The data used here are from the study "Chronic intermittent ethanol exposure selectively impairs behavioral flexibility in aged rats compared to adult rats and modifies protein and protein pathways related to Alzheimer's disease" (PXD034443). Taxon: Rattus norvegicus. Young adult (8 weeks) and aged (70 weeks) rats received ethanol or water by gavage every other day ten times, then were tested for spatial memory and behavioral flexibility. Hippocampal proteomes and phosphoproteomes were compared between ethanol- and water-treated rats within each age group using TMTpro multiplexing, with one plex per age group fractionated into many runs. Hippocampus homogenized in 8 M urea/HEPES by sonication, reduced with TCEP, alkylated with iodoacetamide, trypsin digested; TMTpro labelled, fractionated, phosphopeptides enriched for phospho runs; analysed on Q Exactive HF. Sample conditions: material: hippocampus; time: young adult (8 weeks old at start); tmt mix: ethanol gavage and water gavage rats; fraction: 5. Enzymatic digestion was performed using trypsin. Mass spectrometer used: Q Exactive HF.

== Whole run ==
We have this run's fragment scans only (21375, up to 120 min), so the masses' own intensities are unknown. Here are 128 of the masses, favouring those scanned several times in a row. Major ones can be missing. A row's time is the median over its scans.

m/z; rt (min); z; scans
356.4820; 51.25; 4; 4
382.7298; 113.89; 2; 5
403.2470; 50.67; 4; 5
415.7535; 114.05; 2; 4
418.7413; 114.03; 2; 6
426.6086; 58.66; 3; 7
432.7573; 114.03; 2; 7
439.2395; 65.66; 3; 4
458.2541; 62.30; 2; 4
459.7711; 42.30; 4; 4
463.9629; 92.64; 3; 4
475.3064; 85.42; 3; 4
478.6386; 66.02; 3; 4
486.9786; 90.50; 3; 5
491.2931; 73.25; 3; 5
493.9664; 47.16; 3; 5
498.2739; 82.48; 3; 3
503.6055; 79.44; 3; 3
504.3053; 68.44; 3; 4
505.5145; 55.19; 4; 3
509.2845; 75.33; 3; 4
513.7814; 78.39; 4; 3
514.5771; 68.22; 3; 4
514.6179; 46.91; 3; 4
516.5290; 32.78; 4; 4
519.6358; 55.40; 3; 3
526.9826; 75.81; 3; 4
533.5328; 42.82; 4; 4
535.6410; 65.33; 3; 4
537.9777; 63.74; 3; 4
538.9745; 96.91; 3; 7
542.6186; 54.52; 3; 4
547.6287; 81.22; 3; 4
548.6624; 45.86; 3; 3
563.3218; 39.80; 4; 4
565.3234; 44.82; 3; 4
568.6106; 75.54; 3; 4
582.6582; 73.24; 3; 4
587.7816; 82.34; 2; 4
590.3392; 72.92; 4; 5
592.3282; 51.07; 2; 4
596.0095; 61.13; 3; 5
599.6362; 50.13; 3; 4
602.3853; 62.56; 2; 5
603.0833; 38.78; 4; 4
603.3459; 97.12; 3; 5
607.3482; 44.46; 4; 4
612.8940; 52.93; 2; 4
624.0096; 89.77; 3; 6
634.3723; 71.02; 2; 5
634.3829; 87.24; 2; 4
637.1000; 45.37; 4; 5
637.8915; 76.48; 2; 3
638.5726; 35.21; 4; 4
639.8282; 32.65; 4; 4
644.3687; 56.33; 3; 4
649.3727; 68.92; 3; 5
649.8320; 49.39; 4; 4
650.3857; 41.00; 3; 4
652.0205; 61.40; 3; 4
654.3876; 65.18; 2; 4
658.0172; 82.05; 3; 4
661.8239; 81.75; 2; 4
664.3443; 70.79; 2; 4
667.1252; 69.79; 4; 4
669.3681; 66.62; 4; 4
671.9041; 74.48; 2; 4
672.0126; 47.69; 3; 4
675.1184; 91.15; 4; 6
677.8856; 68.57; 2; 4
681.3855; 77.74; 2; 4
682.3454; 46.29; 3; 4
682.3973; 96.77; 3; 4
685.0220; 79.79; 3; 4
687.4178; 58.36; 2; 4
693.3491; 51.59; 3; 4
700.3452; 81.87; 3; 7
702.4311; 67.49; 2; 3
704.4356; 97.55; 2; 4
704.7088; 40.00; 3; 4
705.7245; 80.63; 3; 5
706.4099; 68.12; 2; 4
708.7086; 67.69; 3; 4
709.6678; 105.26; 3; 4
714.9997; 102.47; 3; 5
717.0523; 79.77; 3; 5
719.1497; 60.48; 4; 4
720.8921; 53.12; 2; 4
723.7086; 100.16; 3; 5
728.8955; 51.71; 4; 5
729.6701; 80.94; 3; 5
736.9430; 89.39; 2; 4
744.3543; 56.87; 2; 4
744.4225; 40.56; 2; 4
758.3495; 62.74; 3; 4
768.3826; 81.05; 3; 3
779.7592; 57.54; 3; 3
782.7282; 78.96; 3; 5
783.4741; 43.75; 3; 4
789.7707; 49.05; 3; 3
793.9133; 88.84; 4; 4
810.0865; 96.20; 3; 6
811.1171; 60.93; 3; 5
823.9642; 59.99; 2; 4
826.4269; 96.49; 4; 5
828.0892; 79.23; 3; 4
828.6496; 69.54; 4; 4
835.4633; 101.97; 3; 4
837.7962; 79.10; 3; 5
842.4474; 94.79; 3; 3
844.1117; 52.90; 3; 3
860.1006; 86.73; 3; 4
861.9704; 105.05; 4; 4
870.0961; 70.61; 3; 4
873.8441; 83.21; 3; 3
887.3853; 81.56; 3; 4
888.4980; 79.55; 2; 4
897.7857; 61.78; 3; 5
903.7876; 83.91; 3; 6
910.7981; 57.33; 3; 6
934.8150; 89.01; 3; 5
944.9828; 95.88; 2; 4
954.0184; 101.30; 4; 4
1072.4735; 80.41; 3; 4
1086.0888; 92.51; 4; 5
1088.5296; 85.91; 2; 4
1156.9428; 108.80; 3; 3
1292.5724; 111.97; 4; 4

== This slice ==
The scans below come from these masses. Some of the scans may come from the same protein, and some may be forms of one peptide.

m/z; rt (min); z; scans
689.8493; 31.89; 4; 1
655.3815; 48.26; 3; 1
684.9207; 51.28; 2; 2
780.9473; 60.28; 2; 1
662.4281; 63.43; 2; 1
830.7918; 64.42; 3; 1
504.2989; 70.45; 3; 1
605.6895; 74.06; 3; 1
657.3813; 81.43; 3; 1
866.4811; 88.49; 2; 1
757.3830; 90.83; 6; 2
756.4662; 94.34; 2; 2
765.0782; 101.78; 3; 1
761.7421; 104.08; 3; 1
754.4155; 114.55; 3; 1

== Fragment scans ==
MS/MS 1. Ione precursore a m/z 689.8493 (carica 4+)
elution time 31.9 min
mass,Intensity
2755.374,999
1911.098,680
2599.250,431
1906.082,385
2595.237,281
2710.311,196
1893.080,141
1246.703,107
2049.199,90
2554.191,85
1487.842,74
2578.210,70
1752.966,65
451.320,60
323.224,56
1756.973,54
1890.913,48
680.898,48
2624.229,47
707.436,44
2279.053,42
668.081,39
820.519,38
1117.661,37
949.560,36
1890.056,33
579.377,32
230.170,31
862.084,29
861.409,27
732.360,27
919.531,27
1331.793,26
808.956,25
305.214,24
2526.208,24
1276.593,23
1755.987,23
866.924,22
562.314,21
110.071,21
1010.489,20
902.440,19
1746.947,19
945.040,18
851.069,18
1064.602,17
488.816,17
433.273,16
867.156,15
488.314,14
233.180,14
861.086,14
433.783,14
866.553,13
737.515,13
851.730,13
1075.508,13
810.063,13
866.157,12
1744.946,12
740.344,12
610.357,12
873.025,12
Ion assignments: none
Likeliest peptide: unidentified

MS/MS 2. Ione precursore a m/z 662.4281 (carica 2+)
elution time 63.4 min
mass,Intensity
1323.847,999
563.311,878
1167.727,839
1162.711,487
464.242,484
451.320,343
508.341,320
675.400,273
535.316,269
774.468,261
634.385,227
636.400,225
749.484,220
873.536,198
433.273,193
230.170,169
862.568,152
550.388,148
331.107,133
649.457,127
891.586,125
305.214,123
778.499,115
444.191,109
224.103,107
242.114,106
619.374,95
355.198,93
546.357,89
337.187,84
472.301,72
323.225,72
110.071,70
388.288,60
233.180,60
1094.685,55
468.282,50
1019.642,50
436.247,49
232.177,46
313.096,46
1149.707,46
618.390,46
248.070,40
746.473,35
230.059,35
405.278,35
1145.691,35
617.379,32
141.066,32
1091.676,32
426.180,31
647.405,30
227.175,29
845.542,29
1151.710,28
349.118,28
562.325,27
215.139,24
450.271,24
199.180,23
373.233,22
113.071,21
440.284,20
Ion assignments: {"cleaved tag": 305.214, "a2": 405.278, "b2": 433.273, "y1": 451.320, "y2": 550.388, "a4": 647.405, "y3": 649.457, "b4": 675.400, "a5": 746.473, "b5": 774.468, "a6": 845.542, "b6": 873.536, "y5": 891.586, "precursor": 1323.847}
Likeliest peptide: (tmtpro)-GAEIVVK(tmtpro), 70%; else (tmtpro)-GAIEVVK(tmtpro), 25%
These differ by one swap of neighbours.

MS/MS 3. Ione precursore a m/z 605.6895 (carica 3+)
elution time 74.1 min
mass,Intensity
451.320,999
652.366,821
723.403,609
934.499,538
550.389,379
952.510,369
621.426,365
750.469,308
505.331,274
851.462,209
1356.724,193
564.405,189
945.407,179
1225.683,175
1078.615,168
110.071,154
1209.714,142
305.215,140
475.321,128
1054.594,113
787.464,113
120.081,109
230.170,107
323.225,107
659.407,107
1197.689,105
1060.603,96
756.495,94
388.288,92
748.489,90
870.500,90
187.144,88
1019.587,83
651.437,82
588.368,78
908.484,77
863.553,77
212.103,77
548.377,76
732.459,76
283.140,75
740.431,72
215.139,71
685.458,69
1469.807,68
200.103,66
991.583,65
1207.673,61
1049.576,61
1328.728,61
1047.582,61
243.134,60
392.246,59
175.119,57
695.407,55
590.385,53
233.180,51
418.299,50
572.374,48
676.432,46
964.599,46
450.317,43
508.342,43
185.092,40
Ion assignments: {"int. TL-CO": 187.144, "int. AQ": 200.103, "int. TL": 215.139, "int. LE": 243.134, "cleaved tag": 305.215, "b1": 392.246, "y1": 451.320, "b2": 505.331, "y2": 550.389, "b3-CH4SO": 588.368, "y3": 621.426, "b3": 652.366, "b4-CH4SO": 659.407, "a4": 695.407, "b4": 723.403, "y4-H2O": 732.459, "y4": 750.469, "b5-CH4SO": 787.464, "b5": 851.462, "y5": 863.553, "b6-H2O": 934.499, "b6": 952.510, "y6": 964.599, "b7-H2O": 1047.582}
Likeliest peptide: (tmtpro)-SLM(ox)AQTLEAVK(tmtpro), 99%

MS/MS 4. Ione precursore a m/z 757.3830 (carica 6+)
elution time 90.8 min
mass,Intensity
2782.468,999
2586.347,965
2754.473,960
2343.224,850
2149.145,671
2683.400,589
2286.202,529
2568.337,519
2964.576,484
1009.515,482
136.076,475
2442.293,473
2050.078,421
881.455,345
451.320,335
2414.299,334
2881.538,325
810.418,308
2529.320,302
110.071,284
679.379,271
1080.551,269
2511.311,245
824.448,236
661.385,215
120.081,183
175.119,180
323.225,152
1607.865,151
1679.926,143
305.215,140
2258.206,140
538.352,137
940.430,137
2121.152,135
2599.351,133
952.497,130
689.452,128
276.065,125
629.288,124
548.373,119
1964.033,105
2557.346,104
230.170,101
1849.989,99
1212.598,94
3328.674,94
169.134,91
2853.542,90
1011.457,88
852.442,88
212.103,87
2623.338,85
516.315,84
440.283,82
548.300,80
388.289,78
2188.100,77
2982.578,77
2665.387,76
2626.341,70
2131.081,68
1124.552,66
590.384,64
Ion assignments: {"H immonium": 110.071, "F immonium": 120.081, "Y immonium": 136.076, "y1": 175.119, "int. C(cam)D": 276.065, "cleaved tag": 305.215, "y4": 516.315, "y5": 679.379, "y6": 810.418, "y7": 881.455, "y8": 952.497, "y9": 1009.515, "y10": 1080.551, "b12": 2050.078, "a13": 2121.152, "b13": 2149.145, "a14": 2258.206, "b14": 2286.202, "b15": 2343.224, "a16": 2414.299, "b16": 2442.293, "b17-H2O": 2511.311, "b17": 2529.320, "b18-H2O": 2568.337, "b18": 2586.347, "b19-H2O": 2665.387, "b19": 2683.400, "a20": 2754.473, "b20": 2782.468, "a21": 2853.542, "b21": 2881.538, "b22-H2O": 2964.576, "b22": 2982.578, "b25": 3328.674}
Likeliest peptide: (tmtpro)-IRDEDK(tmtpro)ESTFGYVHGVSGPVVTAC(cam)DMAGAAMYELVR, 99%

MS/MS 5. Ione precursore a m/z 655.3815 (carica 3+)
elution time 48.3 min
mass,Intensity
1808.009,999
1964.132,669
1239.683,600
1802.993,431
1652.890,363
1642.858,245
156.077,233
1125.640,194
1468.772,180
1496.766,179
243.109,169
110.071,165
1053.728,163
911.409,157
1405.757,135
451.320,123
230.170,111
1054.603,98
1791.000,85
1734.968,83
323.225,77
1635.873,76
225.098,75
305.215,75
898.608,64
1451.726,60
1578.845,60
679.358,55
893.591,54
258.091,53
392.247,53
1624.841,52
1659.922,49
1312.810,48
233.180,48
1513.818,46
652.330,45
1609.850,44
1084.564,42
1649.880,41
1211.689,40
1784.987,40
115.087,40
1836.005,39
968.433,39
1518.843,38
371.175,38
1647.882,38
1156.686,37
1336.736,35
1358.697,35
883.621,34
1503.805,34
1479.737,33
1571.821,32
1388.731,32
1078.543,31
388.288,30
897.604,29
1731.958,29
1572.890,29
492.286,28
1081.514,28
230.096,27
Ion assignments: {"cleaved tag": 305.215, "b1": 392.247, "y1": 451.320, "b3": 652.330, "y2": 883.621, "b6": 911.409, "b7": 968.433, "y4": 1053.728, "b8": 1081.514, "y7": 1312.810, "b9": 1513.818, "y9": 1572.890, "precursor": 1964.132}
Likeliest peptide: (tmtpro)-SMEGSDGIK(tmtpro)K(tmtpro), 90%

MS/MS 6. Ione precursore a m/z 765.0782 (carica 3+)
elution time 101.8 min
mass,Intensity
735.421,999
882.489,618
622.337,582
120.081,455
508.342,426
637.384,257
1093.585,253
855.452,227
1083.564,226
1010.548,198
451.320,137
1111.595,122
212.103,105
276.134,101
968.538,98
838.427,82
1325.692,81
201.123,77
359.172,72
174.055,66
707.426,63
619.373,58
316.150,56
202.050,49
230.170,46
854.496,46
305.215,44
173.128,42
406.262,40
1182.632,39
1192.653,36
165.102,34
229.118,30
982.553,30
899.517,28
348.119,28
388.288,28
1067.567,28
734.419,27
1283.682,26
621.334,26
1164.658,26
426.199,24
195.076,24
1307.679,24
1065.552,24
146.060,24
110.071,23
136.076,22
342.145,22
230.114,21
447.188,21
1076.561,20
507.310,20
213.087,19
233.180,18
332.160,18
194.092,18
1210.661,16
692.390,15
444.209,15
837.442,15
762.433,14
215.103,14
Ion assignments: {"F immonium": 120.081, "int. TV-CO": 173.128, "int. TV": 201.123, "int. QT-H2O": 212.103, "int. VD": 215.103, "int. DI": 229.118, "int. QT": 230.114, "int. FQ": 276.134, "cleaved tag": 305.215, "int. TVD": 316.150, "int. LW(diox)": 332.160, "int. W(diox)E": 348.119, "b1": 406.262, "int. QTVD": 444.209, "int. DLW(diox)": 447.188, "y1": 451.320, "b2": 507.310, "y2": 508.342, "y3-H2O": 619.373, "b3": 622.337, "y3": 637.384, "a4": 707.426, "b4": 735.421, "y4-H2O": 837.442, "y4-NH3": 838.427, "a5": 854.496, "y4": 855.452, "b5": 882.489, "y5": 968.538, "a6": 982.553, "b6": 1010.548, "y6-H2O": 1065.552, "y6": 1083.564, "b7-H2O": 1093.585, "b7": 1111.595, "y7": 1182.632, "b8-H2O": 1192.653, "b8": 1210.661, "y8": 1283.682, "b9-H2O": 1307.679, "b9": 1325.692}
Likeliest peptide: (tmtpro)-TTDIFQTVDLW(diox)EGK(tmtpro), 90%

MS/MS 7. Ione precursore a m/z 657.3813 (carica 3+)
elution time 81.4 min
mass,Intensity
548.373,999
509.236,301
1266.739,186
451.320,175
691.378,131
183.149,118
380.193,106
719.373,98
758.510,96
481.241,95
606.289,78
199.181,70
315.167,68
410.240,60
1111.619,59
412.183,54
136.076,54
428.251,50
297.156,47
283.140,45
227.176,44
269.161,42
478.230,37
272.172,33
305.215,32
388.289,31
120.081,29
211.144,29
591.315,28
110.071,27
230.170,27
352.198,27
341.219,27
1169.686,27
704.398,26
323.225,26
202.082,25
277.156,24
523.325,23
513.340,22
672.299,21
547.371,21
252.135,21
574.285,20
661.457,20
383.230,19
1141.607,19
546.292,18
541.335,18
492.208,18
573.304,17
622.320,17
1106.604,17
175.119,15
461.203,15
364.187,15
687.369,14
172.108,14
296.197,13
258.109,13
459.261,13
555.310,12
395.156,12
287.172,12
Ion assignments: {"Y immonium": 136.076, "int. PI-CO": 183.149, "a2": 199.181, "int. NS": 202.082, "int. PI": 211.144, "b2": 227.176, "int. PPG": 252.135, "int. QE": 258.109, "int. LY": 277.156, "int. PGQ": 283.140, "int. INS-H2O": 297.156, "cleaved tag": 305.215, "int. INS": 315.167, "b3": 341.219, "int. SLY": 364.187, "int. PPGQ": 380.193, "b4-H2O": 410.240, "int. PGQE": 412.183, "b4": 428.251, "y1": 451.320, "int. NSLY": 478.230, "int. PPGQE": 509.236, "a5": 513.340, "b5-H2O": 523.325, "b5": 541.335, "y2": 548.373, "int. PPGQEP": 606.289, "int. PGQEPI": 622.320, "y3": 661.457, "b6-NH3": 687.369, "b6": 704.398, "y4": 758.510, "y8": 1169.686, "y9": 1266.739}
Likeliest peptide: LINSLYPPGQEPIPK(tmtpro), 99%

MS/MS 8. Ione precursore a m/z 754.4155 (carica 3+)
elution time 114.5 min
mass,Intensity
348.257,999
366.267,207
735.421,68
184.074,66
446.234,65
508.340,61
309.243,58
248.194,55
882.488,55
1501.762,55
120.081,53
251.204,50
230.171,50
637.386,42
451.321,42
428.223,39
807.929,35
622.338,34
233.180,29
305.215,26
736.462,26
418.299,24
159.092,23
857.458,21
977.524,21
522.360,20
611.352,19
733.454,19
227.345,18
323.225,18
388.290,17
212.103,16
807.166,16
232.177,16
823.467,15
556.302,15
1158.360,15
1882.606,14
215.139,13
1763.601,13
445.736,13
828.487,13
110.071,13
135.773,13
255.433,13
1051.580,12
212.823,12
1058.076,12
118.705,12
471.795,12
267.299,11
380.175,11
Compared with scan 6, this peptide measures about 31.99 Da lighter. The peaks in common include that scan's b3, b4, b5, y1, y2 and y3. Moved by the same mass: scan 6's y4 to 823.467, y6 to 1051.580.
Ion assignments: {"F immonium": 120.081, "W immonium": 159.092, "cleaved tag": 305.215, "y1": 451.321, "y2": 508.340, "b3": 622.338, "y3": 637.386, "b4": 735.421, "y4": 823.467, "b5": 882.488, "y6": 1051.580}
Likeliest peptide: (tmtpro)-TTDIFQTVDLWEGK(tmtpro), 99%

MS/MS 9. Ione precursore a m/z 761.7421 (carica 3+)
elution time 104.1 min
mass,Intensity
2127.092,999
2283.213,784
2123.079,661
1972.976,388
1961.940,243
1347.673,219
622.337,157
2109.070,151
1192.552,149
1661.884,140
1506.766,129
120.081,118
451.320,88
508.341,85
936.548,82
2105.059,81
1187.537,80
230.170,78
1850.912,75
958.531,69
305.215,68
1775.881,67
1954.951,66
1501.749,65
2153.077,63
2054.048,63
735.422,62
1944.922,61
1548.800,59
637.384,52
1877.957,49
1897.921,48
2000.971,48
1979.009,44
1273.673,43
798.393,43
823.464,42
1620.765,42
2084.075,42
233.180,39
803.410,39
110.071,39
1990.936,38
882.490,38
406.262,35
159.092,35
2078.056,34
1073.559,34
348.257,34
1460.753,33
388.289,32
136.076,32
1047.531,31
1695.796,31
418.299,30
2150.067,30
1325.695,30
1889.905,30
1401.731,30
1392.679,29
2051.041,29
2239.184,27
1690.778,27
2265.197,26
Compared with scan 8, the neutral mass is about 21.98 Da heavier. Recurring here: that scan's b3, b4, b5, y1, y2, y3 and y4. Shifted by that mass: that scan's y6 to 1073.559.
Ion assignments: {"F immonium": 120.081, "W immonium": 159.092, "cleaved tag": 305.215, "b1": 406.262, "y1": 451.320, "y2": 508.341, "b3": 622.337, "y3": 637.384, "b4": 735.422, "y4": 823.464, "b5": 882.490, "y5": 936.548, "y6": 1073.559, "y8": 1273.673, "b9": 1347.673, "y9": 1401.731, "b10": 1460.753, "y10": 1548.800, "y11": 1661.884, "b12": 1775.881, "y13": 1877.957, "precursor": 2283.213}
Likeliest peptide: (tmtpro)-TTDIFQTVDLWEGK(tmtpro) with a sodium ion in place of a proton (+21.982 Da); the site is not settled, 90%

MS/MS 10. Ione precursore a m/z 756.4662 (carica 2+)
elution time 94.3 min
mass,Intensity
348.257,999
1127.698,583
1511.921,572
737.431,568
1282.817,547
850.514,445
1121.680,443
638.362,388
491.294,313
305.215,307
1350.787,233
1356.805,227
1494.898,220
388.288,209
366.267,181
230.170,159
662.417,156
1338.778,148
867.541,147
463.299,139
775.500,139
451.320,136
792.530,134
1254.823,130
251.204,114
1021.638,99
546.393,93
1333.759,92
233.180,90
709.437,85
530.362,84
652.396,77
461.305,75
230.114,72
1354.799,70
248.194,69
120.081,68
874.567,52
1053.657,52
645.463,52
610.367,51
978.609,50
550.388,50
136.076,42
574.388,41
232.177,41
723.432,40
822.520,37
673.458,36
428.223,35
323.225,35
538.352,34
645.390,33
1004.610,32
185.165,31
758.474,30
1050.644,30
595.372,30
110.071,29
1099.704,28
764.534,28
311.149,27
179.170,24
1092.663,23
Ion assignments: {"F immonium": 120.081, "y2": 230.114, "cleaved tag": 305.215, "a1": 463.299, "b1": 491.294, "a2": 610.367, "b2": 638.362, "y3-NH3": 645.390, "int. VLK(tmtpro)": 645.463, "y3": 662.417, "a3": 709.437, "b3": 737.431, "y4-NH3": 758.474, "y4": 775.500, "int. FVLK(tmtpro)": 792.530, "a4": 822.520, "b4": 850.514, "y5": 874.567, "y6-NH3": 1004.610, "y6": 1021.638, "a5": 1254.823, "b5": 1282.817, "precursor": 1511.921}
Likeliest peptide: (tmtpro)-WFVLK(tmtpro)PN, 98%

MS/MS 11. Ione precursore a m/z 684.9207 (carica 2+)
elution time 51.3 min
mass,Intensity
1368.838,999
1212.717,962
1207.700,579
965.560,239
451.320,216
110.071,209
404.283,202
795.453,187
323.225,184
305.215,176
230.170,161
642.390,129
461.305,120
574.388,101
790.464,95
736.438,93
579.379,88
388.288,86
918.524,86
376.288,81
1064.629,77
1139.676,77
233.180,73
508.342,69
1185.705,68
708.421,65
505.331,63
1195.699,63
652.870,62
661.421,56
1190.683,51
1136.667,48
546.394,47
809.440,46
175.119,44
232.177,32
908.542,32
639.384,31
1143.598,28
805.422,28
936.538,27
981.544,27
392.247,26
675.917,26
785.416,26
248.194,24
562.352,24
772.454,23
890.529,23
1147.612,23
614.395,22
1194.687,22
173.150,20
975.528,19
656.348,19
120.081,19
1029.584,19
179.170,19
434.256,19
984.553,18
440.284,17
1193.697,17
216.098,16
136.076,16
Ion assignments: {"cleaved tag": 305.215, "a1": 376.288, "b1": 404.283, "y1": 451.320, "b2": 461.305, "a3": 546.394, "y2-NH3": 562.352, "b3": 574.388, "y2": 579.379, "b4": 661.421, "precursor-H2O++": 675.917, "y3": 708.421, "b5-H2O": 772.454, "b5": 790.464, "y4": 795.453, "y5-H2O": 890.529, "y5": 908.542, "b6": 918.524, "y6": 965.560, "precursor": 1368.838}
Likeliest peptide: (tmtpro)-VGISEQK(tmtpro), 99%

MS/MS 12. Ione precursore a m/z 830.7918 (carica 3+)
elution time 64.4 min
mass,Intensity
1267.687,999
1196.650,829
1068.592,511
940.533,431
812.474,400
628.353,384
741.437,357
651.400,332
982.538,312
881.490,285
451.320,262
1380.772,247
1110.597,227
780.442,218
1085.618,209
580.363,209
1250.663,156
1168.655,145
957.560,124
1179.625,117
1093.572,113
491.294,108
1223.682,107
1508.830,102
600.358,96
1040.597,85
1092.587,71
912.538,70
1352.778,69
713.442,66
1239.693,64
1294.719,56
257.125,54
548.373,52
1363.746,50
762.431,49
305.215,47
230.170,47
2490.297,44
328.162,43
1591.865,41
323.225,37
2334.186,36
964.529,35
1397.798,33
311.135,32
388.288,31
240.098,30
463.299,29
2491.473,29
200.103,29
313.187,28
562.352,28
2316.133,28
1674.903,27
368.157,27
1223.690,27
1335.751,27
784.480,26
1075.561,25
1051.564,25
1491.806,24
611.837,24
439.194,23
Ion assignments: {"int. AQ": 200.103, "int. QQ": 257.125, "cleaved tag": 305.215, "int. LAQ": 313.187, "int. AQQ": 328.162, "y1": 451.320, "a1": 463.299, "b1": 491.294, "y2-H2O": 562.352, "y2": 580.363, "a2": 600.358, "b2": 628.353, "y3": 651.400, "a3": 713.442, "b3": 741.437, "y4-H2O": 762.431, "y4": 780.442, "a4": 784.480, "b4": 812.474, "y5": 881.490, "a5": 912.538, "b5": 940.533, "y6-H2O": 964.529, "y6": 982.538, "a6": 1040.597, "b6-NH3": 1051.564, "b6": 1068.592, "y7-H2O": 1092.587, "y7-NH3": 1093.572, "y7": 1110.597, "a7": 1168.655, "b7-NH3": 1179.625, "b7": 1196.650, "y8": 1223.682, "a8": 1239.693, "b8-NH3": 1250.663, "b8": 1267.687, "y9": 1294.719, "a9": 1352.778, "b9-NH3": 1363.746, "b9": 1380.772, "b10-NH3": 1491.806, "b10": 1508.830, "b11-H2O": 1591.865}
Likeliest peptide: (tmtpro)-WHLAQQQAIQTTEAEK(tmtpro), 99%

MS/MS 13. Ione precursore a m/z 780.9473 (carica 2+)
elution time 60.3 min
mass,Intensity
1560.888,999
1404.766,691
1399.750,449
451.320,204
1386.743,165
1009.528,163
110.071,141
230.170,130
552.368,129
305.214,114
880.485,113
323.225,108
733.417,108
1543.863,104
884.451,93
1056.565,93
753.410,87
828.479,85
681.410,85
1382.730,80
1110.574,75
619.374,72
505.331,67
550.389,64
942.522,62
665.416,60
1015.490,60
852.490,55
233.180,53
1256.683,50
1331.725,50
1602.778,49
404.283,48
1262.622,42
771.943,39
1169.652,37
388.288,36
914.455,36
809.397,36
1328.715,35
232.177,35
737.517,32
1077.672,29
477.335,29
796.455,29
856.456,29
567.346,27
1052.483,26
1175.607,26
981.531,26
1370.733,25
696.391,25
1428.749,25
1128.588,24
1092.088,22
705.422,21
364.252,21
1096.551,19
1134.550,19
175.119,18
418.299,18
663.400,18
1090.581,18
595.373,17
Ion assignments: {"cleaved tag": 305.214, "a1": 364.252, "y1": 451.320, "a2": 477.335, "b2": 505.331, "y2": 552.368, "b3": 619.374, "y3-H2O": 663.400, "y3": 681.410, "a4": 705.422, "b4": 733.417, "precursor-H2O++": 771.943, "y4": 828.479, "a5": 852.490, "b5": 880.485, "y5": 942.522, "a6": 981.531, "b6": 1009.528, "y6": 1056.565, "b7": 1110.574, "y7": 1169.652, "precursor": 1560.888}
Likeliest peptide: (tmtpro)-SINNFETK(tmtpro), 99%

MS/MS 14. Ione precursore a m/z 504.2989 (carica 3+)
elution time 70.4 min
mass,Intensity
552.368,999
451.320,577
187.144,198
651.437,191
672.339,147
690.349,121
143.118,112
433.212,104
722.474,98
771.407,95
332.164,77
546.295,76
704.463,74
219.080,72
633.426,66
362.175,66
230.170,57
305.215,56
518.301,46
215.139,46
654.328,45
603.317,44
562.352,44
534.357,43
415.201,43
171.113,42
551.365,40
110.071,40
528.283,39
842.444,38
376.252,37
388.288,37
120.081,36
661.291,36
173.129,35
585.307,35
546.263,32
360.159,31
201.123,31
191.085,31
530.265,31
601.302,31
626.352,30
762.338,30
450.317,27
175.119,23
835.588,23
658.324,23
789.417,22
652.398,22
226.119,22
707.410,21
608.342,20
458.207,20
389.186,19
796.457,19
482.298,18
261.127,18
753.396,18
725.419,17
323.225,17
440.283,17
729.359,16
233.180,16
Ion assignments: {"int. LG-CO": 143.118, "int. LG": 171.113, "int. VT-CO": 173.129, "a2": 187.144, "int. M(ox)A-CO": 191.085, "int. VT": 201.123, "b2": 215.139, "int. M(ox)A": 219.080, "int. LM(ox)": 261.127, "cleaved tag": 305.215, "int. LM(ox)A": 332.164, "b3": 362.175, "int. M(ox)ALG": 389.186, "b4-H2O": 415.201, "b4": 433.212, "y1": 451.320, "b5-CH4SO": 482.298, "a5": 518.301, "b5-H2O": 528.283, "y2-H2O": 534.357, "b5": 546.295, "y2": 552.368, "b6-H2O": 585.307, "b6": 603.317, "b7-CH4SO": 626.352, "y3-H2O": 633.426, "y3": 651.437, "b7-H2O": 672.339, "b7": 690.349, "y4-H2O": 704.463, "y4": 722.474, "b8-CH4SO": 725.419, "b8-H2O": 771.407, "b8": 789.417, "b9-CH4SO": 796.457, "b9-H2O": 842.444}
Likeliest peptide: TLM(ox)ALGSVAVTK(tmtpro), 99%

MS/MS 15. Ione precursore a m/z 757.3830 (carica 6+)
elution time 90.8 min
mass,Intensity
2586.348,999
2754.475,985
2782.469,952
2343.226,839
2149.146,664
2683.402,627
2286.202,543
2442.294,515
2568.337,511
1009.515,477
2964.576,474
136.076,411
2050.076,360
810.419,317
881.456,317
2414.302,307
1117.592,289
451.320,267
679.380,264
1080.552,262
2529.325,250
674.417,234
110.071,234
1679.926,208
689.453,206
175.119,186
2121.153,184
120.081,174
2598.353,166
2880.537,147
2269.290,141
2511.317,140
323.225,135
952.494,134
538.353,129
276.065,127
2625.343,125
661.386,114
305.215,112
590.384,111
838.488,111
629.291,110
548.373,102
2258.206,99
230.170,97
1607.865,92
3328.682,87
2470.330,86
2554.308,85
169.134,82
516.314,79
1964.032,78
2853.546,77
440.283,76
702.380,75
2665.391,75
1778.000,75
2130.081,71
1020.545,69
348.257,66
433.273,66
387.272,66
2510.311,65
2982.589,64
Same precursor as scan 4 and at about the same time. Recurring here: that scan's y1, y4, y5, y6, y7, y8, y9 and y10.
Ion assignments: {"H immonium": 110.071, "F immonium": 120.081, "Y immonium": 136.076, "y1": 175.119, "int. C(cam)D": 276.065, "cleaved tag": 305.215, "y3": 387.272, "y4": 516.314, "y5": 679.380, "y6": 810.419, "y7": 881.456, "y8": 952.494, "y9": 1009.515, "y10": 1080.552, "b12": 2050.076, "a13": 2121.153, "b13": 2149.146, "a14": 2258.206, "b14": 2286.202, "b15": 2343.226, "a16": 2414.302, "b16": 2442.294, "b17-H2O": 2511.317, "b17": 2529.325, "b18-H2O": 2568.337, "b18": 2586.348, "b19-H2O": 2665.391, "b19": 2683.402, "a20": 2754.475, "b20": 2782.469, "b22-H2O": 2964.576, "b22": 2982.589, "b25": 3328.682}
Likeliest peptide: (tmtpro)-IRDEDK(tmtpro)ESTFGYVHGVSGPVVTAC(cam)DMAGAAMYELVR, 99%

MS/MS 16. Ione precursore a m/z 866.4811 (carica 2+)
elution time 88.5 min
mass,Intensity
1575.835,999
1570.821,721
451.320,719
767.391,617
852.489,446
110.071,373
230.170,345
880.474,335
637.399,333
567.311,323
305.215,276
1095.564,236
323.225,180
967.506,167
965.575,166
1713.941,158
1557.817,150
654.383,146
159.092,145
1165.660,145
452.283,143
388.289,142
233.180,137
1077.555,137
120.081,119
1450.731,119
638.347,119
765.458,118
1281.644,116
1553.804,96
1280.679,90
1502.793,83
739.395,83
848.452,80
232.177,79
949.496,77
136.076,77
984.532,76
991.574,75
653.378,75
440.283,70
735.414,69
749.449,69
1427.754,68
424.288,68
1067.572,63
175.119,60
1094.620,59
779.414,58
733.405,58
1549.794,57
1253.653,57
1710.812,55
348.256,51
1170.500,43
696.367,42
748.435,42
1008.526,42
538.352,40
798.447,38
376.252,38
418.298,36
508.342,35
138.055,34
Ion assignments: {"F immonium": 120.081, "W immonium": 159.092, "cleaved tag": 305.215, "a1": 424.288, "y1": 451.320, "b1": 452.283, "b2": 567.311, "y2": 637.399, "b3": 638.347, "a4": 739.395, "y3-NH3": 748.435, "y3": 765.458, "b4": 767.391, "y4": 852.489, "b5": 880.474, "b6-H2O": 949.496, "y5": 965.575, "b6": 967.506, "a7": 1067.572, "b7-H2O": 1077.555, "y6": 1094.620, "b7": 1095.564, "y7": 1165.660, "a8": 1253.653, "y8": 1280.679, "b8": 1281.644}
Likeliest peptide: (tmtpro)-FDAEISQWK(tmtpro), 99%

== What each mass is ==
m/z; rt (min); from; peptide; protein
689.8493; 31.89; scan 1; no label; -
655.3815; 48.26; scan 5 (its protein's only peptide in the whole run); (tmtpro)-SMEGSDGIK(tmtpro)K(tmtpro); Dtx3l (rests on one peptide)
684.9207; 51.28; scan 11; (tmtpro)-VGISEQK(tmtpro); Ranbp2
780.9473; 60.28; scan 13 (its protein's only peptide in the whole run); (tmtpro)-SINNFETK(tmtpro); Casp3 (rests on one peptide)
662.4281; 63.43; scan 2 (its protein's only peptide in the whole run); (tmtpro)-GAEIVVK(tmtpro) (uncertain); Erbb3, if the peptide is right (rests on one peptide)
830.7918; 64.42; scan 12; (tmtpro)-WHLAQQQAIQTTEAEK(tmtpro); Swap70
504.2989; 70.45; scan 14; TLM(ox)ALGSVAVTK(tmtpro); Tagln3
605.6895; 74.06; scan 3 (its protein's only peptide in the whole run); (tmtpro)-SLM(ox)AQTLEAVK(tmtpro); Mrps7 (rests on one peptide)
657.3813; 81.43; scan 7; LINSLYPPGQEPIPK(tmtpro); Tagln3
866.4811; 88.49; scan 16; (tmtpro)-FDAEISQWK(tmtpro); Ranbp2
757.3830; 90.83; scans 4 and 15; (tmtpro)-IRDEDK(tmtpro)ESTFGYVHGVSGPVVTAC(cam)DMAGAAMYELVR; Atp6v1a
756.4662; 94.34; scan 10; (tmtpro)-WFVLK(tmtpro)PN; Swap70
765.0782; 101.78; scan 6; (tmtpro)-TTDIFQTVDLW(diox)EGK(tmtpro); Tagln3 (or a close relative)
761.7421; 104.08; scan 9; (tmtpro)-TTDIFQTVDLWEGK(tmtpro) with a sodium ion in place of a proton (+21.982 Da) (unlocalised); Tagln3 (or a close relative)
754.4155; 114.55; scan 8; (tmtpro)-TTDIFQTVDLWEGK(tmtpro); Tagln3 (or a close relative)

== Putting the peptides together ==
- Scans 6, 7, 8, 9 and 14: 3 peptides of Transgelin-3 (Tagln3, P37805). These scans cover residues 65-79, 107-120 and 128-139 of its 199 residues. 1 of the peptides could also come from a close relative.
- Scans 10 and 12: 2 peptides of Switching B-cell complex subunit SWAP70 (Swap70, D3ZRE7). These scans cover residues 231-237 and 503-518 of its 621 residues.
- Scans 11 and 16: 2 peptides of E3 SUMO-protein ligase RanBP2 (Ranbp2, A0A8I5YC36). These scans cover residues 1726-1732 and 1920-1928 of its 3114 residues.